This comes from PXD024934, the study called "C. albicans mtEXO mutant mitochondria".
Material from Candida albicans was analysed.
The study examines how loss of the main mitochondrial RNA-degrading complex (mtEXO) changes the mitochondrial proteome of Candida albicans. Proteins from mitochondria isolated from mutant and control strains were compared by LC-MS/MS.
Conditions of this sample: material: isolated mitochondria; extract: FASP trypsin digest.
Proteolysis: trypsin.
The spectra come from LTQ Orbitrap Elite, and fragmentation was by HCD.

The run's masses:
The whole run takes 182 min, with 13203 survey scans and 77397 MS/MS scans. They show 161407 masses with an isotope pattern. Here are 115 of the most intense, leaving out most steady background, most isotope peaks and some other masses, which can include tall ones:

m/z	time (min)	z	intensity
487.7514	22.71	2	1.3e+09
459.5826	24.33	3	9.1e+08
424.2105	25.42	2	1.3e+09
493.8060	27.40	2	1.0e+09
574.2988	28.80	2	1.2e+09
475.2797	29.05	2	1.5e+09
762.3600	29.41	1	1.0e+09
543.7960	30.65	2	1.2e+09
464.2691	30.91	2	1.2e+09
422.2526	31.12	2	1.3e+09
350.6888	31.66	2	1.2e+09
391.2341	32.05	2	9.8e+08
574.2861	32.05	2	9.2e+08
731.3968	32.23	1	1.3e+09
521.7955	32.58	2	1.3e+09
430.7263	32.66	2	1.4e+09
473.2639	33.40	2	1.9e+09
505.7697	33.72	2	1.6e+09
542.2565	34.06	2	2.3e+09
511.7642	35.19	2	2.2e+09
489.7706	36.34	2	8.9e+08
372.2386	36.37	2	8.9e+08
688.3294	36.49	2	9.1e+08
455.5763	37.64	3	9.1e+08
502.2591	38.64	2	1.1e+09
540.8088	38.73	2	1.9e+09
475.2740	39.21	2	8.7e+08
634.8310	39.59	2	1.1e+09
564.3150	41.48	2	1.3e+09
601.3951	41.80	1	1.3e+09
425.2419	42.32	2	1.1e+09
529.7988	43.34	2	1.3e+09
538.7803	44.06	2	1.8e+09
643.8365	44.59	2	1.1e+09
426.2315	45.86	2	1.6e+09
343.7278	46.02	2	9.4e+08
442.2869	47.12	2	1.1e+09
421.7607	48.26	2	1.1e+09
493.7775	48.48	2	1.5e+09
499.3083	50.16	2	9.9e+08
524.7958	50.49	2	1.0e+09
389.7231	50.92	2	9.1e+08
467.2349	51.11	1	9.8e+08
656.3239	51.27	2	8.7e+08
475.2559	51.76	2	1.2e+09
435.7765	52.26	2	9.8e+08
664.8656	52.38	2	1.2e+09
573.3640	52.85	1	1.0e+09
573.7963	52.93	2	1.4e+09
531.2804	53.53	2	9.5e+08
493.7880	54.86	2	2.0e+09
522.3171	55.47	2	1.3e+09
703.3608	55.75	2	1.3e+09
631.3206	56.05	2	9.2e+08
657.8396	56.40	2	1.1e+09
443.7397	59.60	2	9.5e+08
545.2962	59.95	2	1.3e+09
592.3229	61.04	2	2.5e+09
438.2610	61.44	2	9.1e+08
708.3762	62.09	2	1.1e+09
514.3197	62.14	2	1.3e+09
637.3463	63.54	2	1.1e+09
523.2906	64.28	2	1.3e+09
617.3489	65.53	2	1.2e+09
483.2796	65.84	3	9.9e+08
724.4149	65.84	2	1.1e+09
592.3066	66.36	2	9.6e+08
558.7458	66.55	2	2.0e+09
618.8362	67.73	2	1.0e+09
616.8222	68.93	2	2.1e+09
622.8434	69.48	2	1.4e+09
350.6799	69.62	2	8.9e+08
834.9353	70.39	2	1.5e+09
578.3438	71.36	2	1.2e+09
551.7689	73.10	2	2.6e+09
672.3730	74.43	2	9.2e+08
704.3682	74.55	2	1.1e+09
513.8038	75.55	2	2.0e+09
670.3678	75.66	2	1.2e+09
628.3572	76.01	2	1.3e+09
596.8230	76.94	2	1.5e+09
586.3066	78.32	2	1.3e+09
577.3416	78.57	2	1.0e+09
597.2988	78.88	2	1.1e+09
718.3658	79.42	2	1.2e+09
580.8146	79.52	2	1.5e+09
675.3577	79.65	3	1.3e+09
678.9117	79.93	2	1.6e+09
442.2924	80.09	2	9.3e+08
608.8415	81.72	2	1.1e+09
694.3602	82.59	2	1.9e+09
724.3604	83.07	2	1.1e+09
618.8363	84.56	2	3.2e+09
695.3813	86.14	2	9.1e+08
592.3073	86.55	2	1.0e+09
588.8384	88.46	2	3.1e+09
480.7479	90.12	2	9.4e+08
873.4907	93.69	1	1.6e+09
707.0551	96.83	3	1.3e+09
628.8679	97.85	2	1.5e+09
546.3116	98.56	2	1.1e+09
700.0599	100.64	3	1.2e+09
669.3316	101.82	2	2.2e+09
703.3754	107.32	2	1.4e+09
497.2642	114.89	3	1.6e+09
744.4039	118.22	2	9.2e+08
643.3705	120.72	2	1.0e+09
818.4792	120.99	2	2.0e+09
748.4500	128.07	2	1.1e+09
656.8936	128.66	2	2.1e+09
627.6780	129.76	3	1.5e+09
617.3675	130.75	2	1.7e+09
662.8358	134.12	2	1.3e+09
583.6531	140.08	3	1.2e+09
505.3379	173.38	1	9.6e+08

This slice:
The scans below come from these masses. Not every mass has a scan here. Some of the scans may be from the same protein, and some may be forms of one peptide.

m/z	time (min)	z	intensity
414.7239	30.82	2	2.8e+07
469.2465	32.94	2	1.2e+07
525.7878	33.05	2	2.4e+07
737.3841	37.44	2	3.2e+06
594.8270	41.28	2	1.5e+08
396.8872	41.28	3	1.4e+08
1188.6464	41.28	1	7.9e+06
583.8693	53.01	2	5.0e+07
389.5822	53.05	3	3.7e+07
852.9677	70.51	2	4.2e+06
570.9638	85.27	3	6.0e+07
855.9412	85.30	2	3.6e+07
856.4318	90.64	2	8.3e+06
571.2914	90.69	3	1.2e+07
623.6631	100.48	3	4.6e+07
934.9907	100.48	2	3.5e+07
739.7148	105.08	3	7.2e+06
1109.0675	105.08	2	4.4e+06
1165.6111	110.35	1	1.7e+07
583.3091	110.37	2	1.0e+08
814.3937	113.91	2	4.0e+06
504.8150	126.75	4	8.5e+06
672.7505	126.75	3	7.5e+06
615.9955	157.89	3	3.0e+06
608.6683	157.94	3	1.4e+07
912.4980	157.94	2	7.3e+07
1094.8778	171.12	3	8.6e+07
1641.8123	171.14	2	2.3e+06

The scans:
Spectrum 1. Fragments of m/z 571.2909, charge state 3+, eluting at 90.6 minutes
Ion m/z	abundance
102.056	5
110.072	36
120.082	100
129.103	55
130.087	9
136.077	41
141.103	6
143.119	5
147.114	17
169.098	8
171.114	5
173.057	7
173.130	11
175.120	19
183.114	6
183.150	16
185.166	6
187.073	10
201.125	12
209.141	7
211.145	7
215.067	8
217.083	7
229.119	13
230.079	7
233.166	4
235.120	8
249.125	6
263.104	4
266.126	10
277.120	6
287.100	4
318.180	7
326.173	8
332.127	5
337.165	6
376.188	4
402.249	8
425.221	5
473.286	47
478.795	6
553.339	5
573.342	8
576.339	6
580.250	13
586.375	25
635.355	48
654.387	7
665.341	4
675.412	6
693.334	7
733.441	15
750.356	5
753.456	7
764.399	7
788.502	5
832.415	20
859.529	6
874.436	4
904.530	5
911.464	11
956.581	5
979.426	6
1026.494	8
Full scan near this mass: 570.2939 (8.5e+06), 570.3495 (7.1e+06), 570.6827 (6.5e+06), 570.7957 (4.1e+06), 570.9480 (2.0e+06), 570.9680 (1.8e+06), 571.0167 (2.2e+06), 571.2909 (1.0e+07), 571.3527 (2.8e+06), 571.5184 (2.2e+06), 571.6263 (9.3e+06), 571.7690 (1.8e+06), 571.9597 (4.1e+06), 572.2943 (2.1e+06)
Explained peaks:
  102.056 E immonium
  110.072 H immonium
  120.082 F immonium
  175.120 y1
  266.126 b3
  287.100 GNN[Deamidated] internal
  337.165 b4
  376.188 N[Deamidated]FL internal
  402.249 y3
  473.286 y4
  580.250 b7
  586.375 y5
  665.341 a8
  693.334 b8
  733.441 y6
  750.356 b9
  979.426 b11
Assignment: GAHAGEGLGNN[Deamidated]FLANIR, probability 60%; alternatively GAHAGEGLGN[Deamidated]NFLANIR, probability 40%
The site of the modification is ambiguous.
Source protein: Obg-like ATPase 1 (YBN5, A0A1D8PDE8)

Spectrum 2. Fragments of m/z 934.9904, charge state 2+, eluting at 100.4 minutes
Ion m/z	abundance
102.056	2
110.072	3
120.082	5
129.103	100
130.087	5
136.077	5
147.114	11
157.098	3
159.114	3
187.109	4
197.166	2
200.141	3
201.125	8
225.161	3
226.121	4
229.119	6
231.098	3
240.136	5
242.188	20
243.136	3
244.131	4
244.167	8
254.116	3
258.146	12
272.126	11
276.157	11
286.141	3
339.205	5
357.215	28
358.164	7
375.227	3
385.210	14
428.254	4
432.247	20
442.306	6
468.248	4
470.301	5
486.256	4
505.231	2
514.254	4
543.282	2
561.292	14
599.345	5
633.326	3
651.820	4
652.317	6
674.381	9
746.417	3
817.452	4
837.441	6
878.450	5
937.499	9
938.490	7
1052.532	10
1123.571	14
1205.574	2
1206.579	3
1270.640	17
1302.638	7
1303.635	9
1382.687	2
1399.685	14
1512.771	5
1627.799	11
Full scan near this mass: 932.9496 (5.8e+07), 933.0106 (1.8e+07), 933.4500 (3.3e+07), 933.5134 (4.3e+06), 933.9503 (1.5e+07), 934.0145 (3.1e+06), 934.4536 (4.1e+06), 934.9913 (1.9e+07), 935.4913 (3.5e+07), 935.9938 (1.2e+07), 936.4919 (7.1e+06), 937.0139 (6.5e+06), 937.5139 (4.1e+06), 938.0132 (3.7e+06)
Explained peaks:
  102.056 E immonium
  120.082 F immonium
  129.103 y1-H2O
  130.087 y1-NH3
  136.077 Y immonium
  147.114 y1
  157.098 GV internal
  201.125 DI-CO internal
  225.161 b2-NH3
  229.119 DI internal
  242.188 b2
  243.136 IE internal
  244.131 KD internal
  258.146 y2-H2O
  276.157 y2
  286.141 EGV internal
  339.205 b3-H2O
  357.215 b3
  358.164 DIE internal
  375.227 y3
  432.247 y4
  442.306 a4
  470.301 b4
  486.256 KDIE internal
  505.231 DIEF internal
  543.282 y5-H2O
  561.292 y5
  599.345 b5
  674.381 y6
  746.417 b6
  817.452 b7
  837.441 y7
  878.450 y15^2
  938.490 y8
  1052.532 y9
  1123.571 y10
  1270.640 y11
  1399.685 y12
  1512.771 y13
  1627.799 y14
Assignment: LKDIEFANTYLEGVEK, probability 99%
Source protein: Obg-like ATPase 1 (YBN5, A0A1D8PDE8)

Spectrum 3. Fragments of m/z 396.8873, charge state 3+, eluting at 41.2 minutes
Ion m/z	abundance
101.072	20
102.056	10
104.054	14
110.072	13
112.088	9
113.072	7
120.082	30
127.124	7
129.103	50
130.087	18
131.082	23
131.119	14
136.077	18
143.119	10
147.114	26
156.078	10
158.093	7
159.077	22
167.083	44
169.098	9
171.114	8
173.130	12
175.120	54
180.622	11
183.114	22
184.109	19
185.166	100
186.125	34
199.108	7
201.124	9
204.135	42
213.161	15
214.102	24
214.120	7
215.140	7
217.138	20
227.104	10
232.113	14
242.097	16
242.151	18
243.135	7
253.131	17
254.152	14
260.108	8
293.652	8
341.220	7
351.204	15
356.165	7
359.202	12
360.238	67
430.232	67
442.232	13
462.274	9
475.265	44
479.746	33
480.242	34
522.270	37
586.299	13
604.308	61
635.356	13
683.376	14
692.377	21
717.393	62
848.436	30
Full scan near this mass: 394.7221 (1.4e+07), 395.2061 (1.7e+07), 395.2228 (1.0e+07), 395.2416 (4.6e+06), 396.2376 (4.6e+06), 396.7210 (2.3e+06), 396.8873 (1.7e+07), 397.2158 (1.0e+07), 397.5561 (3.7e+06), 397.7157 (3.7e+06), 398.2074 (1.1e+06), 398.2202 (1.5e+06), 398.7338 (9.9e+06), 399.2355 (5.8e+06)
Explained peaks:
  101.072 Q immonium
  102.056 E immonium
  104.054 M immonium
  112.088 R-NH3 immonium
  158.093 y1-NH3
  175.120 y1
  180.622 y3^2
  185.166 a2
  186.125 GK internal
  213.161 b2
  215.140 LE-CO internal
  232.113 QM-CO internal
  242.151 IQ internal
  243.135 LE internal
  260.108 QM internal
  293.652 y5-H2O^2
  341.220 b3
  359.202 y6^2
  360.238 y3
  475.265 y4
  479.746 y8-H2O^2
  480.242 y8-NH3^2
  586.299 y5-H2O
  604.308 y5
  717.393 y6
  848.436 y7
Assignment: VIQMLEDGKR, probability 99%
Source protein: Obg-like ATPase 1 (YBN5, A0A1D8PDE8)
Probably co-isolated: TGLGNFGK, charge 2, m/z 397.22; its peaks: y1 147.114, b2 159.077, y2 204.135, y3 351.204, y5 522.270, y6 635.356, y7 692.377

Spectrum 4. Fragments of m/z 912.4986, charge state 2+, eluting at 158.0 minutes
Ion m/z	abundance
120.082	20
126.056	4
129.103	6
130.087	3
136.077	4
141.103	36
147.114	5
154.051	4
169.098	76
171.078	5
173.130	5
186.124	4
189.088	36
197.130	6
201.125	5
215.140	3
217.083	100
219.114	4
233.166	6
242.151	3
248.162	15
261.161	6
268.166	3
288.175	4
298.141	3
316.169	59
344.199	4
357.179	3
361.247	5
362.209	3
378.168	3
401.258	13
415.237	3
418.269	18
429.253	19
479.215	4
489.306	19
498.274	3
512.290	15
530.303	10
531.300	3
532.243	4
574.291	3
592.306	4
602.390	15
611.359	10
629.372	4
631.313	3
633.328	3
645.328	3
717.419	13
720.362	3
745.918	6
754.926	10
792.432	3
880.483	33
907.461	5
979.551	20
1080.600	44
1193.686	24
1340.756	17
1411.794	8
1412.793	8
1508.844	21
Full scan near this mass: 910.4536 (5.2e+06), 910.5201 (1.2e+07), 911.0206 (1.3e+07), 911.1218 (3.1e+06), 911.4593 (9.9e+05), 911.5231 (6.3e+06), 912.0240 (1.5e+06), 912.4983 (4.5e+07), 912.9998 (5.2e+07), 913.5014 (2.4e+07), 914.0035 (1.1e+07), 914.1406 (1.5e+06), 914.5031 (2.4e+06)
Explained peaks:
  120.082 F immonium
  129.103 y1-H2O
  130.087 y1-NH3
  136.077 Y immonium
  141.103 PA-CO internal
  147.114 y1
  169.098 PA internal
  173.130 TV-CO internal
  189.088 a2
  197.130 VP internal
  201.125 TV internal
  215.140 LT internal
  217.083 b2
  219.114 AF internal
  233.166 FL-CO internal
  242.151 IAG internal
  248.162 y2
  261.161 FL internal
  268.166 VPA internal
  298.141 b3-H2O
  316.169 PAF internal
  344.199 FLT-H2O internal
  357.179 DIAG internal
  361.247 y3
  362.209 FLT internal
  378.168 VYD internal
  415.237 VPAF internal
  418.269 y4
  429.253 PAFL internal
  479.215 TVYD internal
  489.306 y5
  530.303 PAFLT internal
  602.390 y6
  629.372 PAFLTV internal
  631.313 b6
  717.419 y7
  745.918 y14-H2O^2
  754.926 y14^2
  880.483 y8
  979.551 y9
  1080.600 y10
  1193.686 y11
  1340.756 y12
  1411.794 y13
  1412.793 y13 M+1
  1508.844 y14
Assignment: SEVPAFLTVYDIAGLTK, probability 99%
Source protein: Obg-like ATPase 1 (YBN5, A0A1D8PDE8)

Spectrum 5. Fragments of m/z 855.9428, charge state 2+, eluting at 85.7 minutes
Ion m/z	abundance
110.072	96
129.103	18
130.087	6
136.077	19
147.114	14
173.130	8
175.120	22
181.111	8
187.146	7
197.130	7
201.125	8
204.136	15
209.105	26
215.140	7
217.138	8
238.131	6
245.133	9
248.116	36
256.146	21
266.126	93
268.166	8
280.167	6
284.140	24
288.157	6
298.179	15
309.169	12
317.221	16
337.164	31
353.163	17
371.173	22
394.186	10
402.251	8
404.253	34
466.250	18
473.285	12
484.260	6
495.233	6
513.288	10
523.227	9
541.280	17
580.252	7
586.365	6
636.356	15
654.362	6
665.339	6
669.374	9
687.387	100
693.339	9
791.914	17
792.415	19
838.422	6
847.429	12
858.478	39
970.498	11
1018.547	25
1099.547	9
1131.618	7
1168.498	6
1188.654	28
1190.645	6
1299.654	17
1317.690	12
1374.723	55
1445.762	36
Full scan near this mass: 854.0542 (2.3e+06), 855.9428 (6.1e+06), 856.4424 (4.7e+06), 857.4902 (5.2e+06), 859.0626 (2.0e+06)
Explained peaks:
  110.072 H immonium
  175.120 y1
  181.111 AH-CO internal
  209.105 AH internal
  238.131 a3
  248.116 b3-H2O
  266.126 b3
  309.169 a4
  337.164 b4
  394.186 b5
  402.251 y3
  473.285 y4
  495.233 a6
  523.227 b6
  580.252 b7
  586.365 y5
  665.339 a8
  693.339 b8
  791.914 y15^2
  792.415 y15^2 M+1
  847.429 precursor-NH3^2
  1018.547 y9
  1131.618 y10
  1188.654 y11
  1317.690 y12
  1374.723 y13
  1445.762 y14
Assignment: GAHAGEGLGNNFLANIR, probability 99%
Source protein: Obg-like ATPase 1 (YBN5, A0A1D8PDE8)

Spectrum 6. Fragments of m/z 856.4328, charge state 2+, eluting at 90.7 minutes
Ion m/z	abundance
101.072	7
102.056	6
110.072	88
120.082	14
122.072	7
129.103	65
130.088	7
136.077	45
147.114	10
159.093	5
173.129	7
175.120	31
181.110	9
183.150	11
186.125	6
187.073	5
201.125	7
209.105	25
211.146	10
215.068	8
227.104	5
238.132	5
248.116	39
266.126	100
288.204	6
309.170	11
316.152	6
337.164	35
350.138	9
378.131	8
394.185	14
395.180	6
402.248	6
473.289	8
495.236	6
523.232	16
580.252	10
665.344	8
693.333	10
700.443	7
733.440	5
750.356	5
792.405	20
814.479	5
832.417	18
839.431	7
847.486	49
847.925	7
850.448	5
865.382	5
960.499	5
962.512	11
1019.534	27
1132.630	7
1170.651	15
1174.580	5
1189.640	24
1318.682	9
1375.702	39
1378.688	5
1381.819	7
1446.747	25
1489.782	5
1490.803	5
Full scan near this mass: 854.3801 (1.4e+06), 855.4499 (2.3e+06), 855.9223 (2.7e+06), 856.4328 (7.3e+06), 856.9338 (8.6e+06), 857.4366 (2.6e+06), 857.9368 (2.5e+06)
Against scan 5, this peptide measures about 0.98 Da heavier. The peaks in common include scan 5's b4, b5, b6, b7, b8, y1, y3 and y4. Moved by the same mass: scan 5's y9 to 1019.534, y11 to 1189.640, y12 to 1318.682, y13 to 1375.702, y14 to 1446.747.
Explained peaks:
  101.072 a2
  102.056 E immonium
  110.072 H immonium
  120.082 F immonium
  175.120 y1
  181.110 AH-CO internal
  187.073 GE internal
  209.105 AH internal
  238.132 a3
  248.116 b3-H2O
  266.126 b3
  288.204 y2
  309.170 a4
  337.164 b4
  394.185 b5
  402.248 y3
  473.289 y4
  495.236 a6
  523.232 b6
  580.252 b7
  665.344 a8
  693.333 b8
  733.440 y6
  750.356 b9
  792.405 y15^2
  847.486 y7
  847.925 precursor-NH3^2
  865.382 b10
  962.512 y8
  1019.534 y9
  1189.640 y11
  1318.682 y12
  1375.702 y13
  1446.747 y14
Assignment: GAHAGEGLGN[Deamidated]NFLANIR, probability 99%
Source protein: Obg-like ATPase 1 (YBN5, A0A1D8PDE8)

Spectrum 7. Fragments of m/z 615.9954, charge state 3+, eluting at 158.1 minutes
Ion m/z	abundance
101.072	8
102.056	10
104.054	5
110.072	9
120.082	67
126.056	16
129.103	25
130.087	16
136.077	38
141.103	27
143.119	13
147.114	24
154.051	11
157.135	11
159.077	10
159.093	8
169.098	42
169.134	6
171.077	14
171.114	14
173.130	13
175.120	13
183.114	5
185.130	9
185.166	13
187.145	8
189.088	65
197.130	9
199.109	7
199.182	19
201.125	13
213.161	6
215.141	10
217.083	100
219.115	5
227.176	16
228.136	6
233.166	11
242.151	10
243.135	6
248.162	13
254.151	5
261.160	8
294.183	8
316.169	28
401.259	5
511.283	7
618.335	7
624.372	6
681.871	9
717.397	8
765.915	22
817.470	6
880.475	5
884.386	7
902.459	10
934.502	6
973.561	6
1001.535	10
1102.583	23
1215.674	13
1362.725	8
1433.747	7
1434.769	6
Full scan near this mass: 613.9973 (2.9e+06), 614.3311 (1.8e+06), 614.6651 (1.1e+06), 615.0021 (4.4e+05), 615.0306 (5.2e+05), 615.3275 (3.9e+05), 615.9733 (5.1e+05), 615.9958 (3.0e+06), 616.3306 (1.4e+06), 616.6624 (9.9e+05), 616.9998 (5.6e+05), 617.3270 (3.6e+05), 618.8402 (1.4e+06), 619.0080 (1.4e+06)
Explained peaks: no ion series assigned
Assignment: none found

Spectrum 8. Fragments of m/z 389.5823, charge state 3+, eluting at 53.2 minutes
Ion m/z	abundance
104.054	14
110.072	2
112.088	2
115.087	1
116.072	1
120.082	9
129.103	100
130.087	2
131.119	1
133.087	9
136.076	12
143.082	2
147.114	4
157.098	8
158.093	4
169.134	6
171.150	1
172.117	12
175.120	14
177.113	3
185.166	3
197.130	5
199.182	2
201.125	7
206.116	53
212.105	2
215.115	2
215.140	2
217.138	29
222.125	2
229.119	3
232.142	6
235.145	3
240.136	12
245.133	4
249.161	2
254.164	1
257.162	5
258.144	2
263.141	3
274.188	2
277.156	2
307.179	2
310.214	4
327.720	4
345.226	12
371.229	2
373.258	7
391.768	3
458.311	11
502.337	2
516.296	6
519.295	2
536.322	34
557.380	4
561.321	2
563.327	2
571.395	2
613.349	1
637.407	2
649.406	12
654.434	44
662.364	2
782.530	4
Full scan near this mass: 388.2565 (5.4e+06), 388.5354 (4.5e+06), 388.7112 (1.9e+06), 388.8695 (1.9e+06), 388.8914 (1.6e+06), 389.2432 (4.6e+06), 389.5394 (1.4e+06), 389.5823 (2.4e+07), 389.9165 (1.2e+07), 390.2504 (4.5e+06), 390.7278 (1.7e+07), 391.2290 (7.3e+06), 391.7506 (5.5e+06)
Explained peaks:
  112.088 R-NH3 immonium
  129.103 a2
  157.098 b2
  158.093 y1-NH3
  169.134 PV-CO internal
  175.120 y1
  197.130 PV internal
  201.125 VE-CO internal
  215.115 y2-NH3
  229.119 VE internal
  232.142 y2
  310.214 PVL internal
  327.720 y6^2
  345.226 y3
  391.768 y7^2
  458.311 y4
  557.380 y5
  637.407 y6-NH3
  654.434 y6
  782.530 y7
Assignment: GVVEKPVLLGR, probability 99%
Source protein: Obg-like ATPase 1 (YBN5, A0A1D8PDE8)

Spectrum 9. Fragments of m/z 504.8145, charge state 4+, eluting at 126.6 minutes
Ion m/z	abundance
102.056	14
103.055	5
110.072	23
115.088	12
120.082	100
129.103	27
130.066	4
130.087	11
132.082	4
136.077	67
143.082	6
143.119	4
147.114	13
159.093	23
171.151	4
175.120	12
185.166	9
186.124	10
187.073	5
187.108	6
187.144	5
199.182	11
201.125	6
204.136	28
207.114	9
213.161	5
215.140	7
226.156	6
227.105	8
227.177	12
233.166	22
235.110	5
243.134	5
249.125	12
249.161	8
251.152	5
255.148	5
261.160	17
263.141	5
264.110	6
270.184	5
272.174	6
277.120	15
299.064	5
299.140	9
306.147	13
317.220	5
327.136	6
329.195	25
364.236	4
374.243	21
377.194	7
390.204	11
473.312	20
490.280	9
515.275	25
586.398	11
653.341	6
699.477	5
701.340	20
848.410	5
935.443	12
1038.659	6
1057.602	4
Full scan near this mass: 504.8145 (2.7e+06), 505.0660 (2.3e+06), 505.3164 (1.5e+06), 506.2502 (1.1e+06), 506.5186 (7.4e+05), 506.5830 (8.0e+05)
Explained peaks:
  102.056 E immonium
  110.072 H immonium
  120.082 F immonium
  129.103 y1-H2O
  130.087 y1-NH3
  147.114 y1
  186.124 y2-H2O
  187.108 y2-NH3
  204.136 y2
  233.166 a2
  261.160 b2
  270.184 IVG internal
  317.220 y3
  364.236 LIH internal
  374.243 y4
  390.204 b3
  473.312 y5
  586.398 y6
  699.477 y7
  1038.659 y10
Assignment: IFELIHPKPEILIVGLGK, probability 99%
Source protein: NADH dehydrogenase [ubiquinone] 1 alpha subcomplex assembly factor 3 (CAALFM_C206750CA, A0A1D8PHR7)

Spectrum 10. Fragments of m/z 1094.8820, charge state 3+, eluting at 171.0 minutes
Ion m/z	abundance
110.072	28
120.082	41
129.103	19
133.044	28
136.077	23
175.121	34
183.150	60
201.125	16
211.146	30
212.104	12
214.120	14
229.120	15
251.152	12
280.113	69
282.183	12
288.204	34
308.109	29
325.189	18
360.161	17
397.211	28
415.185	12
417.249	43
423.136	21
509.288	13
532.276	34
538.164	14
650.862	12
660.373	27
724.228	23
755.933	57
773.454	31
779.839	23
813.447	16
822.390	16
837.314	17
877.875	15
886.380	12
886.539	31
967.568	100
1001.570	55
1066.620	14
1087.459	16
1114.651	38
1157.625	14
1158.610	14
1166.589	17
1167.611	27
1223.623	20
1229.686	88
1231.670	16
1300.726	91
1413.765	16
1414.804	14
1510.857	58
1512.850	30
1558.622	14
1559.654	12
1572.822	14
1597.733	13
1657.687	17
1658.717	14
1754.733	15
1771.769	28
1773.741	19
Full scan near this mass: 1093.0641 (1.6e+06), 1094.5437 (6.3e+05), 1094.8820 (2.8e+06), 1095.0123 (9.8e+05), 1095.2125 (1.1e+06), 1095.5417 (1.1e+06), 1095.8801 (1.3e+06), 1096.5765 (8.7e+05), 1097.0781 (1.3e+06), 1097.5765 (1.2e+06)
Explained peaks:
  110.072 H immonium
  120.082 F immonium
  133.044 a1
  175.121 y1
  183.150 PI-CO internal
  201.125 DI-CO internal
  211.146 PI internal
  212.104 NP internal
  214.120 VN internal
  229.120 DI internal
  251.152 IH internal
  280.113 a2
  282.183 PIA internal
  288.204 y2
  308.109 b2
  325.189 NPI internal
  397.211 PIAD internal
  415.185 DADI internal
  417.249 y3
  423.136 b3
  532.276 y4
  538.164 b4
  650.862 y11^2
  660.373 y5
  724.228 b6
  755.933 y13^2
  773.454 y6
  779.839 b13^2
  837.314 b7
  877.875 b15-NH3^2
  886.380 b15^2
  886.539 y7
  1001.570 y8
  1087.459 b9
  1114.651 y9
  1157.625 y20-H2O^2
  1229.686 y10
  1300.726 y11
  1510.857 y13
  1754.733 b15-NH3
  1771.769 b15
Assignment: C[Carbamidomethyl]FDDADIIHINDEVNPIADLDIIKDELR with an M+1 precursor, probability 95%
Source protein: Obg-like ATPase 1 (YBN5, A0A1D8PDE8)

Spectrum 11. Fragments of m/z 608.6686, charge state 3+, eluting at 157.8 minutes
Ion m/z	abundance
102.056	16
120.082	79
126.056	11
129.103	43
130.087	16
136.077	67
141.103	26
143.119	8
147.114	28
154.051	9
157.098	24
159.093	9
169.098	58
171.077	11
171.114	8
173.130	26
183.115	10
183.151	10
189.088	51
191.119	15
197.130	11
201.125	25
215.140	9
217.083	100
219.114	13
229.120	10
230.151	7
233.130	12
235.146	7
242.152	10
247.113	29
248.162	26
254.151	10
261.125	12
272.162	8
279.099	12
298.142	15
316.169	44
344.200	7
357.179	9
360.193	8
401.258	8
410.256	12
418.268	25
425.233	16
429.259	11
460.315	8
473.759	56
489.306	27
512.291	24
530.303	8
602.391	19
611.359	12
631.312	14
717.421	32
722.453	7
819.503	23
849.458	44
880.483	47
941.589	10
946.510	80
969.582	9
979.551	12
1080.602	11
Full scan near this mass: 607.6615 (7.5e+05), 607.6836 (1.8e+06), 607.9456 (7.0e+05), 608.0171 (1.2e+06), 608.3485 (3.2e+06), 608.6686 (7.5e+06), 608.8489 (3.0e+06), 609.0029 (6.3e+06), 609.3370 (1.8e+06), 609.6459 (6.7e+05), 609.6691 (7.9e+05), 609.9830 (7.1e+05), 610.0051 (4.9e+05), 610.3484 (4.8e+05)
Same neutral mass as scan 4, at another charge and at about the same time. Recurring here: scan 4's y2, y4, y5, y6, y7, y8, y9 and y10.
Explained peaks:
  102.056 E immonium
  120.082 F immonium
  129.103 y1-H2O
  130.087 y1-NH3
  136.077 Y immonium
  141.103 PA-CO internal
  143.119 GL-CO internal
  147.114 y1
  169.098 PA internal
  171.114 GL internal
  189.088 a2
  191.119 AF-CO internal
  197.130 VP internal
  201.125 y4-NH3^2
  215.140 LT internal
  217.083 b2
  219.114 AF internal
  229.120 EV internal
  230.151 y2-H2O
  242.152 IAG internal
  248.162 y2
  254.151 GLT-H2O internal
  272.162 GLT internal
  279.099 YD internal
  298.142 b3-H2O
  316.169 PAF internal
  357.179 DIAG internal
  418.268 y4
  489.306 y5
  530.303 PAFLT internal
  602.391 y6
  631.312 b6
  717.421 y7
  880.483 y8
  979.551 y9
  1080.602 y10
Assignment: SEVPAFLTVYDIAGLTK, probability 99%
Source protein: Obg-like ATPase 1 (YBN5, A0A1D8PDE8)

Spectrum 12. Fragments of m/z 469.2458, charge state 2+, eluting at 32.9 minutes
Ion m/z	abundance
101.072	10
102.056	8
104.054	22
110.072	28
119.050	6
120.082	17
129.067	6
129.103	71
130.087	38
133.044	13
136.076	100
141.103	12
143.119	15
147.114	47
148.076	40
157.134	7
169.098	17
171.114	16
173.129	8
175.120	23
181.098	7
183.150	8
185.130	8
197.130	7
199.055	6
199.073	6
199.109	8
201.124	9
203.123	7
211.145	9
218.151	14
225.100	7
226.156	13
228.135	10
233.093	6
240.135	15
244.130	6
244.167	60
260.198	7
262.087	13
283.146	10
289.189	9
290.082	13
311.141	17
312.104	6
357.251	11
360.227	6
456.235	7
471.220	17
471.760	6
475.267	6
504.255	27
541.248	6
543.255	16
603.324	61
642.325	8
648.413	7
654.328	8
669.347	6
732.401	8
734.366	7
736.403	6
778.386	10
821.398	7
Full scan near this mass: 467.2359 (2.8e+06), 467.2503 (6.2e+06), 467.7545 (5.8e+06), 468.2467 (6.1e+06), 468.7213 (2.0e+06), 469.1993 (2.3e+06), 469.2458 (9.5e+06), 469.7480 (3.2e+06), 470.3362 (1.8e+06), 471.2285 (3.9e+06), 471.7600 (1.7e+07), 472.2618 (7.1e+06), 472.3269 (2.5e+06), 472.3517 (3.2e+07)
Explained peaks:
  102.056 E immonium
  129.103 y1-H2O
  130.087 y1-NH3
  133.044 a1
  136.076 Y immonium
  147.114 y1
  226.156 y2-H2O
  244.167 y2
  262.087 a2
  290.082 b2
  648.413 y5
Assignment: C[Carbamidomethyl]ELYKPK, probability 80%
Source protein: Obg-like ATPase 1 (YBN5, A0A1D8PDE8), if the peptide is right

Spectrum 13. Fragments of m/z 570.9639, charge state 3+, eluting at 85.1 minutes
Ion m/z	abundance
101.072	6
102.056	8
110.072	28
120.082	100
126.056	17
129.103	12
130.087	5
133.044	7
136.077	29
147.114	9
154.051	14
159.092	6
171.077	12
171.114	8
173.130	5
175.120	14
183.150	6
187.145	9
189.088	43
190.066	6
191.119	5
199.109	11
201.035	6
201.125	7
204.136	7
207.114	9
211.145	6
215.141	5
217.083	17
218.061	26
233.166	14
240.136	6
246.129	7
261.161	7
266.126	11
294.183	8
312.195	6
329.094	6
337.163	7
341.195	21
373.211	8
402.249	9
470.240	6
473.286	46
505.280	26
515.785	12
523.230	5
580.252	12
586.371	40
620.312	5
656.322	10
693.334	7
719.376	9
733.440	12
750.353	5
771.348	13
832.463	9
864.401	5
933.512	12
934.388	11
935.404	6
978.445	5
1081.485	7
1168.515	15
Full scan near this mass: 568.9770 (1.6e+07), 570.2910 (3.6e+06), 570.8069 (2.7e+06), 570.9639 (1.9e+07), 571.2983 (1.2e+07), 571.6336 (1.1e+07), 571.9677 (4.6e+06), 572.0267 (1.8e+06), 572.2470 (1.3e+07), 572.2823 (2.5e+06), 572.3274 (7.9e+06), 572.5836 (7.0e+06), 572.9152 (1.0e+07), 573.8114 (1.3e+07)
Same neutral mass as scan 5, at another charge. Recurring here: that scan's b4, b6, b7, b8, y1, y3, y4 and y5.
Explained peaks:
  101.072 a2
  102.056 E immonium
  110.072 H immonium
  120.082 F immonium
  175.120 y1
  266.126 b3
  337.163 b4
  402.249 y3
  473.286 y4
  523.230 b6
  580.252 b7
  586.371 y5
  693.334 b8
  733.440 y6
  750.353 b9
  864.401 b10
  978.445 b11
Assignment: GAHAGEGLGNNFLANIR, probability 99%
Source protein: Obg-like ATPase 1 (YBN5, A0A1D8PDE8)

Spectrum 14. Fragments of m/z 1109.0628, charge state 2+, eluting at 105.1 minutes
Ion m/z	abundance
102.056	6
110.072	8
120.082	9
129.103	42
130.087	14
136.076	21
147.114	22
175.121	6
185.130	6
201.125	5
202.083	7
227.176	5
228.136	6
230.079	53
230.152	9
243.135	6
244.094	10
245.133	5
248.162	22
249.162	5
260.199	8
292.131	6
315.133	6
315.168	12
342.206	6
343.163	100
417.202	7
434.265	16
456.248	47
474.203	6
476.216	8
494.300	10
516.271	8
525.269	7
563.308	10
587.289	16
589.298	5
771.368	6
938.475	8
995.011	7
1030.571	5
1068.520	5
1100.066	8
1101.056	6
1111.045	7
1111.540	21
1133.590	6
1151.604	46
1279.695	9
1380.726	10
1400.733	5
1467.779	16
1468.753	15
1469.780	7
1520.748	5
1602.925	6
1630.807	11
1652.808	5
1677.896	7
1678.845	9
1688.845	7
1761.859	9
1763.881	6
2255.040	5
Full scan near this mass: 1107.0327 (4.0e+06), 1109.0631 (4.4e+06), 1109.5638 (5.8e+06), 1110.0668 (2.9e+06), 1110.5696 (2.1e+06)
Explained peaks:
  102.056 E immonium
  129.103 y1-H2O
  130.087 y1-NH3
  136.076 Y immonium
  147.114 y1
  201.125 VT internal
  202.083 a2
  227.176 IL internal
  230.079 b2
  230.152 y2-H2O
  243.135 IE internal
  245.133 LM internal
  248.162 y2
  315.168 a3
  342.206 DIL internal
  343.163 b3
  417.202 ESVT internal
  434.265 y4
  456.248 b4
  476.216 PTNY internal
  563.308 y5
  587.289 b5
  589.298 PTNYI internal
  771.368 b13^2
  1100.066 precursor-H2O^2
  1133.590 y10-H2O
  1151.604 y10
  1279.695 y11
  1467.779 y13
Assignment: NDILMYSTKPTNYIESVTK, probability 99%
Source protein: NADH dehydrogenase [ubiquinone] 1 alpha subcomplex assembly factor 3 (CAALFM_C206750CA, A0A1D8PHR7)

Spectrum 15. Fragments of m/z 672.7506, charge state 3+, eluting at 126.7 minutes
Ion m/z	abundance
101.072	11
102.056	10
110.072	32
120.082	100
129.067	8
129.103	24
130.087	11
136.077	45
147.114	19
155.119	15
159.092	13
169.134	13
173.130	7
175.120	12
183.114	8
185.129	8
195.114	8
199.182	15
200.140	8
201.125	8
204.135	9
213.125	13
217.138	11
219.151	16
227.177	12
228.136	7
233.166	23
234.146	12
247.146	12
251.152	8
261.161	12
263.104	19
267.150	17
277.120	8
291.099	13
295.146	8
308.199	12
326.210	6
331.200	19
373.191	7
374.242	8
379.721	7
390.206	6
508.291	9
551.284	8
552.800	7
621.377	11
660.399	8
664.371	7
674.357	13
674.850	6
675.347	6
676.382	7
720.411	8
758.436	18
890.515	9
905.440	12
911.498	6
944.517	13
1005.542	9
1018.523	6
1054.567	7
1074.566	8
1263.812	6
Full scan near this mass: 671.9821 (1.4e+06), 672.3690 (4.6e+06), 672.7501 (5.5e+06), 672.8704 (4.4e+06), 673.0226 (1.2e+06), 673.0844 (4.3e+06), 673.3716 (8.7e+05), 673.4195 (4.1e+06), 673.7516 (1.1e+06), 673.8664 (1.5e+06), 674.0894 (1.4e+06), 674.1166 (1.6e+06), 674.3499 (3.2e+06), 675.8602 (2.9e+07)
Same neutral mass as scan 9, in a different charge state and at about the same time. The peaks in common include scan 9's b2, b3, y1, y2 and y4.
Explained peaks:
  102.056 E immonium
  110.072 H immonium
  120.082 F immonium
  129.103 y1-H2O
  130.087 y1-NH3
  147.114 y1
  204.135 y2
  228.136 GLG internal
  233.166 a2
  261.161 b2
  374.242 y4
  390.206 b3
  1263.812 y12
Assignment: IFELIHPKPEILIVGLGK, probability 90%
Source protein: NADH dehydrogenase [ubiquinone] 1 alpha subcomplex assembly factor 3 (CAALFM_C206750CA, A0A1D8PHR7)

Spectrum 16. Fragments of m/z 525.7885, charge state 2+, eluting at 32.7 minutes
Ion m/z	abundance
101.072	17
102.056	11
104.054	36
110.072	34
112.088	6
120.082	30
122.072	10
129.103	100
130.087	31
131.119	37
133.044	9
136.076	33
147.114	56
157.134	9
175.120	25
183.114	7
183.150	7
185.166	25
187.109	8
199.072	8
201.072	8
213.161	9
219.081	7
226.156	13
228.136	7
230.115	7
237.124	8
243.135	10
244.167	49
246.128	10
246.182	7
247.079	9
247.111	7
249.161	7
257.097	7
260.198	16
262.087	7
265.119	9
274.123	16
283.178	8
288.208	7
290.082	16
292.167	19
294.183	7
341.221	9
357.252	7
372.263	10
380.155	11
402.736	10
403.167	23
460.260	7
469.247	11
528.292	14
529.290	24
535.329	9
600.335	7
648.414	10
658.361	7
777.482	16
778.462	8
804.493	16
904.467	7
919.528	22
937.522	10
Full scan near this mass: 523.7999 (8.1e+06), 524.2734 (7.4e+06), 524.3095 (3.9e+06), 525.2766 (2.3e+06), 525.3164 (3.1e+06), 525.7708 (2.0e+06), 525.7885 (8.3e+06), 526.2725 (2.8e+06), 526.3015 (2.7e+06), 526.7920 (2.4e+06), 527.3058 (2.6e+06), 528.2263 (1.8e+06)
Explained peaks:
  102.056 E immonium
  129.103 y1-H2O
  130.087 y1-NH3
  133.044 C(cam) immonium
  136.076 Y immonium
  147.114 y1
  226.156 y2-H2O
  244.167 y2
  246.128 a2
  274.123 b2
  372.263 y3
  403.167 b3
  469.247 y7^2
  535.329 y4
  648.414 y5
  904.467 b7
Assignment: LC[Carbamidomethyl]ELYKPK, probability 99%
Source protein: Obg-like ATPase 1 (YBN5, A0A1D8PDE8)

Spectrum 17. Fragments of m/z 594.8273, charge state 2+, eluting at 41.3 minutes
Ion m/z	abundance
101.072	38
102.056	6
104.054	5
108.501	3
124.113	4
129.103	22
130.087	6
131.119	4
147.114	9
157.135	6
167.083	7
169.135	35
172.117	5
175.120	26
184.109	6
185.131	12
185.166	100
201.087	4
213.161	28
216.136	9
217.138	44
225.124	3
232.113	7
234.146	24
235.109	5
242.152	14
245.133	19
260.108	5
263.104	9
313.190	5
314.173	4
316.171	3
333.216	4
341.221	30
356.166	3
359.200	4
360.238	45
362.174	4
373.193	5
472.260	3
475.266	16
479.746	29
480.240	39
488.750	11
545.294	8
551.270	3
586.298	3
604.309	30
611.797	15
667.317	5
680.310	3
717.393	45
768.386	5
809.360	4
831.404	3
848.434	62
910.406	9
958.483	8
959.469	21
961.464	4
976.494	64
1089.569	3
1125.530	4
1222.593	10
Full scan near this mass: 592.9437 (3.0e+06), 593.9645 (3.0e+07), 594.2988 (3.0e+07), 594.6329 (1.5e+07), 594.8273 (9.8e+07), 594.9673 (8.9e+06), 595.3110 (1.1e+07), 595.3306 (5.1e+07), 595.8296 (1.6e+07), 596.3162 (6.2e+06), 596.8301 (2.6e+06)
The same neutral mass as scan 3, in a different charge state and at about the same time. The peaks in common include scan 3's b3, y1, y3, y4, y5, y6, y6^2 and y7.
Explained peaks:
  101.072 Q immonium
  102.056 E immonium
  104.054 M immonium
  175.120 y1
  185.166 a2
  213.161 b2
  217.138 ML-CO internal
  232.113 QM-CO internal
  242.152 IQ internal
  245.133 ML internal
  260.108 QM internal
  341.221 b3
  359.200 y6^2
  360.238 y3
  373.193 IQM internal
  472.260 b4
  475.266 y4
  479.746 y8-H2O^2
  480.240 y8-NH3^2
  488.750 y8^2
  545.294 y9^2
  586.298 y5-H2O
  604.309 y5
  717.393 y6
  831.404 y7-NH3
  848.434 y7
  958.483 y8-H2O
  959.469 y8-NH3
  976.494 y8
  1089.569 y9
Assignment: VIQMLEDGKR, probability 99%
Source protein: Obg-like ATPase 1 (YBN5, A0A1D8PDE8)

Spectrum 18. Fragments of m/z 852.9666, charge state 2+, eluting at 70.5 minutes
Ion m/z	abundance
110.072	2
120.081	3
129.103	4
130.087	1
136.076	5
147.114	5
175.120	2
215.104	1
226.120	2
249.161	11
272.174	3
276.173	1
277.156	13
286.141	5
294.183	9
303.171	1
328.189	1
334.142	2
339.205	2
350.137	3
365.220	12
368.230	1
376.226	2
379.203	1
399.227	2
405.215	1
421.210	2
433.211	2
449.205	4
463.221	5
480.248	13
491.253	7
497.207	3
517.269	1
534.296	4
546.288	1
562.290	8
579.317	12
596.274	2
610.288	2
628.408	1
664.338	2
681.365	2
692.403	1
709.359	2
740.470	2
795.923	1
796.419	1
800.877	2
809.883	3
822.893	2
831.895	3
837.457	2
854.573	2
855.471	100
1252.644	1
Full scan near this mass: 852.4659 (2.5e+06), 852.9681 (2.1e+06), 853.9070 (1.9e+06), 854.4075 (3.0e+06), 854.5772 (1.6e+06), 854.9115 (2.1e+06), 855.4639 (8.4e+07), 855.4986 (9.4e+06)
Explained peaks:
  129.103 y1-H2O
  130.087 y1-NH3
  147.114 y1
  339.205 b3
  491.253 y10^2
  795.923 y16^2
  796.419 y8
  1252.644 y13
Assignment: IPQIGTLNATTTTSASK with an M+1 precursor, probability 70%
Source protein: NADH dehydrogenase [ubiquinone] 1 alpha subcomplex assembly factor 3 (CAALFM_C206750CA, A0A1D8PHR7), if the peptide is right

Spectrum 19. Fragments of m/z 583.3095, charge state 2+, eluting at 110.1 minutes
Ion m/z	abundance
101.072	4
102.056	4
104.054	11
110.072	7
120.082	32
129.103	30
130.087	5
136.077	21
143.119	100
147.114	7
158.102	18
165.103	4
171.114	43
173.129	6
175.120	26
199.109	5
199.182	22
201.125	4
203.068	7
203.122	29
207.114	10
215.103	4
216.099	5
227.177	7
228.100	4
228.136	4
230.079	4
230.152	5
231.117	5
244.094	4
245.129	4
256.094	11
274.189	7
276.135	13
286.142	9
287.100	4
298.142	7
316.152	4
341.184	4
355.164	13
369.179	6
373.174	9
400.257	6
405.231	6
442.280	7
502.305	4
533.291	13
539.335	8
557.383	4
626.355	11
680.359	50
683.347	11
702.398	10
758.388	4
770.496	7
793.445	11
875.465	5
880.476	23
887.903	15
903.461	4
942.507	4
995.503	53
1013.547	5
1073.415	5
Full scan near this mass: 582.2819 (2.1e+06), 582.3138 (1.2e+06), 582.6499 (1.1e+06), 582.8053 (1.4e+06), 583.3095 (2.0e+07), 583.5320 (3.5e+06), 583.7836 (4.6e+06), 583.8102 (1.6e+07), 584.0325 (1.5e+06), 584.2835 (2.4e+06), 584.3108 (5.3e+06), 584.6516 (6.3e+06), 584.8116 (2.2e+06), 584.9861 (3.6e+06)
Explained peaks:
  101.072 Q immonium
  104.054 M immonium
  120.082 F immonium
  143.119 a2
  171.114 b2
  173.129 SI-CO internal
  175.120 y1
  201.125 SI internal
  203.068 DS internal
  203.122 MV-CO internal
  215.103 VD internal
  231.117 MV internal
  274.189 y2
  276.135 FQ internal
  286.142 b3
  298.142 DSI-H2O internal
  316.152 DSI internal
  355.164 b4-H2O
  373.174 b4
  405.231 y3
  533.291 y4
  680.359 y5
  793.445 y6
  880.476 y7
  995.503 y8
Assignment: AVDSIFQMVR, probability 99%
Source protein: Obg-like ATPase 1 (YBN5, A0A1D8PDE8)

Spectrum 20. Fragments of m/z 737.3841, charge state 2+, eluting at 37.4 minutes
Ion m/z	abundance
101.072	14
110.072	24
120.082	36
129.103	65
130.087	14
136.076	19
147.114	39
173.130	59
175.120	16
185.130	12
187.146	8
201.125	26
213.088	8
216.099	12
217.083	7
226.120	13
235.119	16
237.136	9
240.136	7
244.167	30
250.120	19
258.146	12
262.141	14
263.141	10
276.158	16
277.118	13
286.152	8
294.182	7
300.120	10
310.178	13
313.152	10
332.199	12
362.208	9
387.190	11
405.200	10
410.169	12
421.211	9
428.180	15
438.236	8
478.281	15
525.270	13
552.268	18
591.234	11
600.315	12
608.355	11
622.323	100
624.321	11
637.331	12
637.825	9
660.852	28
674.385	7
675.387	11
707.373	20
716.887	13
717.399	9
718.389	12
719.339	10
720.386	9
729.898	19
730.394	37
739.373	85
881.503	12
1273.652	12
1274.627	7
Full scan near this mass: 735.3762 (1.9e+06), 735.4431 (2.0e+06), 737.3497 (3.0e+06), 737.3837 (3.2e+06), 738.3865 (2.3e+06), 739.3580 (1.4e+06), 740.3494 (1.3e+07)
Explained peaks:
  101.072 Q immonium
  110.072 H immonium
  120.082 F immonium
  129.103 y1-H2O
  130.087 y1-NH3
  147.114 y1
  173.130 a2
  201.125 b2
  244.167 y2
  478.281 y4
  637.331 y11^2
  881.503 y7
  1273.652 y11
Assignment: SLSSSMFQKPHPK, probability 65%
Source protein: NADH dehydrogenase [ubiquinone] 1 alpha subcomplex assembly factor 3 (CAALFM_C206750CA, A0A1D8PHR7), if the peptide is right

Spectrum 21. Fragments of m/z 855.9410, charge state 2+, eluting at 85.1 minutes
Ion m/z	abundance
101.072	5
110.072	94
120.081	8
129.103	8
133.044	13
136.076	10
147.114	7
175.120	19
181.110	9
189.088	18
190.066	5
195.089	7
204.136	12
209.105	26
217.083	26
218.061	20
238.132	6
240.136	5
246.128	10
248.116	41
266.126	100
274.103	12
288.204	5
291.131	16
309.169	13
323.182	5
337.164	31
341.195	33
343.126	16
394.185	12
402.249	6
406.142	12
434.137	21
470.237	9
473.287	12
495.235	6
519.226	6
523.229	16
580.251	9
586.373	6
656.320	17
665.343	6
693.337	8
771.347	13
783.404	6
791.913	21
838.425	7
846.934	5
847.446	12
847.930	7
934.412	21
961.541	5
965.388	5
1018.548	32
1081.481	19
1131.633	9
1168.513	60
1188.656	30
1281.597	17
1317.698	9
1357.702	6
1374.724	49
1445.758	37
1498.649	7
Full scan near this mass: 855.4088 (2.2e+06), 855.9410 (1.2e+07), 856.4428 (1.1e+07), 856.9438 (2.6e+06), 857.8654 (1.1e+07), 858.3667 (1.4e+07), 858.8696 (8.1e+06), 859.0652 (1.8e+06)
Same neutral mass as scan 13, in a different charge state and at about the same time. The peaks in common include that scan's b4, b6, b7, b8, y1, y3, y4 and y5.
Explained peaks:
  101.072 a2
  110.072 H immonium
  120.081 F immonium
  175.120 y1
  181.110 AH-CO internal
  209.105 AH internal
  238.132 a3
  248.116 b3-H2O
  266.126 b3
  288.204 y2
  309.169 a4
  337.164 b4
  394.185 b5
  402.249 y3
  473.287 y4
  495.235 a6
  523.229 b6
  580.251 b7
  586.373 y5
  665.343 a8
  693.337 b8
  783.404 y15-NH3^2
  791.913 y15^2
  846.934 precursor-H2O^2
  1018.548 y9
  1131.633 y10
  1188.656 y11
  1317.698 y12
  1357.702 y13-NH3
  1374.724 y13
  1445.758 y14
Assignment: GAHAGEGLGNNFLANIR, probability 99%
Source protein: Obg-like ATPase 1 (YBN5, A0A1D8PDE8)

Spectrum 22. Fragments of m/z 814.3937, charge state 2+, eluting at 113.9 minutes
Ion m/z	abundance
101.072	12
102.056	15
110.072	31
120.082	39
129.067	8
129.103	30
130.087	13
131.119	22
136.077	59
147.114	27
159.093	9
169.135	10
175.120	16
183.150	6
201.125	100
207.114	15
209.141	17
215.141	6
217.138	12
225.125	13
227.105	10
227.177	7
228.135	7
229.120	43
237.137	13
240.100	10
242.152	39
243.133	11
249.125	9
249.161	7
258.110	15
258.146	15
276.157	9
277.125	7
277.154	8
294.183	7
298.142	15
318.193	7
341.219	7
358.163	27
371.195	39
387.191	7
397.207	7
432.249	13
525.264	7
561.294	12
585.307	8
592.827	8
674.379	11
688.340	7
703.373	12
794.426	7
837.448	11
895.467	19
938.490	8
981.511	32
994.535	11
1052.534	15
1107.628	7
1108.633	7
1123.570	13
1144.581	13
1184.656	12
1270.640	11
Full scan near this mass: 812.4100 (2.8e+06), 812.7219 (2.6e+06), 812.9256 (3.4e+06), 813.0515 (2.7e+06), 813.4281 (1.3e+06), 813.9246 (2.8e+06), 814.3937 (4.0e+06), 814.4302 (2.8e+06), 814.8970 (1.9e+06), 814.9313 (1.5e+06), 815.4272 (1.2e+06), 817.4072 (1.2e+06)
Compared with scan 2, the neutral mass is about 241.19 Da lighter. The peaks in common include that scan's y4, y5, y6, y7, y8, y9, y10 and y11.
Explained peaks:
  102.056 E immonium
  120.082 F immonium
  129.103 y1-H2O
  130.087 y1-NH3
  136.077 Y immonium
  147.114 y1
  201.125 a2
  229.120 b2
  249.161 YL-CO internal
  258.146 y2-H2O
  276.157 y2
  277.154 YL internal
  358.163 b3
  432.249 y4
  561.294 y5
  674.379 y6
  837.448 y7
  938.490 y8
  1052.534 y9
  1123.570 y10
  1270.640 y11
Assignment: DIEFANTYLEGVEK, probability 90%
Source protein: Obg-like ATPase 1 (YBN5, A0A1D8PDE8)

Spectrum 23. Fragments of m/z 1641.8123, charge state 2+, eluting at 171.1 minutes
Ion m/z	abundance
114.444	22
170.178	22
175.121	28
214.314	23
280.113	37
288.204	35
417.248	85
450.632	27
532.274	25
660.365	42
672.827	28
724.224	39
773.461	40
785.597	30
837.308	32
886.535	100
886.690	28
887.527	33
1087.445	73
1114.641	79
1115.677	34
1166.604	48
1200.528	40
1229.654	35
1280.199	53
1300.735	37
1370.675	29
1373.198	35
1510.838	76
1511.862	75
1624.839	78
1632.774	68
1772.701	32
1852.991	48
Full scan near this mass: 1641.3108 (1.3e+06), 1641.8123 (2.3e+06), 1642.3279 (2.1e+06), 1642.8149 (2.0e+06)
Explained peaks:
  175.121 y1
  280.113 a2
  288.204 y2
  417.248 y3
  532.274 y4
  660.365 y5
  724.224 b6
  773.461 y6
  837.308 b7
  886.535 y7
  1087.445 b9
  1114.641 y9
  1166.604 y20^2
  1200.528 b10
  1229.654 y10
  1300.735 y11
  1510.838 y13
  1632.774 precursor-NH3^2
  1852.991 y16
Assignment: C[Carbamidomethyl]FDDADIIHINDEVNPIADLDIIKDELR with an M+1 precursor, probability 95%
Source protein: Obg-like ATPase 1 (YBN5, A0A1D8PDE8)

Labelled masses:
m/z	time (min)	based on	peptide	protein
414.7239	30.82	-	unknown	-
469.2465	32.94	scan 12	C[Carbamidomethyl]ELYKPK (uncertain)	YBN5, if the peptide is right
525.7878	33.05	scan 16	LC[Carbamidomethyl]ELYKPK	YBN5
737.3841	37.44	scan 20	SLSSSMFQKPHPK (uncertain)	NADH dehydrogenase [ubiquinone] 1 alpha subcomplex assembly factor 3 (A0A1D8PHR7), if the peptide is right
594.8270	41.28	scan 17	VIQMLEDGKR	YBN5
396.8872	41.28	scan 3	VIQMLEDGKR	YBN5
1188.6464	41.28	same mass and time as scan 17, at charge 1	VIQMLEDGKR	YBN5
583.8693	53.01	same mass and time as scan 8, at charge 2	GVVEKPVLLGR	YBN5
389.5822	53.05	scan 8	GVVEKPVLLGR	YBN5
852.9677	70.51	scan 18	IPQIGTLNATTTTSASK with an M+1 precursor (uncertain)	NADH dehydrogenase [ubiquinone] 1 alpha subcomplex assembly factor 3 (A0A1D8PHR7), if the peptide is right
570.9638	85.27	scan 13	GAHAGEGLGNNFLANIR	YBN5
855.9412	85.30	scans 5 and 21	GAHAGEGLGNNFLANIR	YBN5
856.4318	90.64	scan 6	GAHAGEGLGN[Deamidated]NFLANIR	YBN5
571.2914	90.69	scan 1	GAHAGEGLGNN[Deamidated]FLANIR (site uncertain)	YBN5
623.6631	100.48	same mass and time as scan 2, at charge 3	LKDIEFANTYLEGVEK	YBN5
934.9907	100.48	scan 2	LKDIEFANTYLEGVEK	YBN5
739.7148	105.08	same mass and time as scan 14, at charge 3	NDILMYSTKPTNYIESVTK	NADH dehydrogenase [ubiquinone] 1 alpha subcomplex assembly factor 3 (A0A1D8PHR7)
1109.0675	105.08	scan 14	NDILMYSTKPTNYIESVTK	NADH dehydrogenase [ubiquinone] 1 alpha subcomplex assembly factor 3 (A0A1D8PHR7)
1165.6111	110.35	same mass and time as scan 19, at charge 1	AVDSIFQMVR	YBN5
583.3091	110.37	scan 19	AVDSIFQMVR	YBN5
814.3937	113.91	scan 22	DIEFANTYLEGVEK	YBN5
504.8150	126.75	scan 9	IFELIHPKPEILIVGLGK	NADH dehydrogenase [ubiquinone] 1 alpha subcomplex assembly factor 3 (A0A1D8PHR7)
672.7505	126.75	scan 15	IFELIHPKPEILIVGLGK	NADH dehydrogenase [ubiquinone] 1 alpha subcomplex assembly factor 3 (A0A1D8PHR7)
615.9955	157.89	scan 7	unknown	-
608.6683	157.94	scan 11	SEVPAFLTVYDIAGLTK	YBN5
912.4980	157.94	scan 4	SEVPAFLTVYDIAGLTK	YBN5
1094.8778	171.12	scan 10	C[Carbamidomethyl]FDDADIIHINDEVNPIADLDIIKDELR with an M+1 precursor	YBN5
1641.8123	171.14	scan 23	C[Carbamidomethyl]FDDADIIHINDEVNPIADLDIIKDELR with an M+1 precursor	YBN5

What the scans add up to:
- Scans 1, 2, 3, 4, 5, 6, 8, 10, 11, 13, 16, 17, 19, 21, 22 and 23: 9 peptides of Obg-like ATPase 1 (YBN5, A0A1D8PDE8). These scans cover residues 7-17, 74-169 and 193-202 of its 396 residues. Scan 12 may belong here too.
- Scans 9, 14 and 15: 2 peptides of NADH dehydrogenase [ubiquinone] 1 alpha subcomplex assembly factor 3 (CAALFM_C206750CA, A0A1D8PHR7). These scans cover residues 70-88 and 177-194 of its 246 residues. Scans 18 and 20 may belong here too.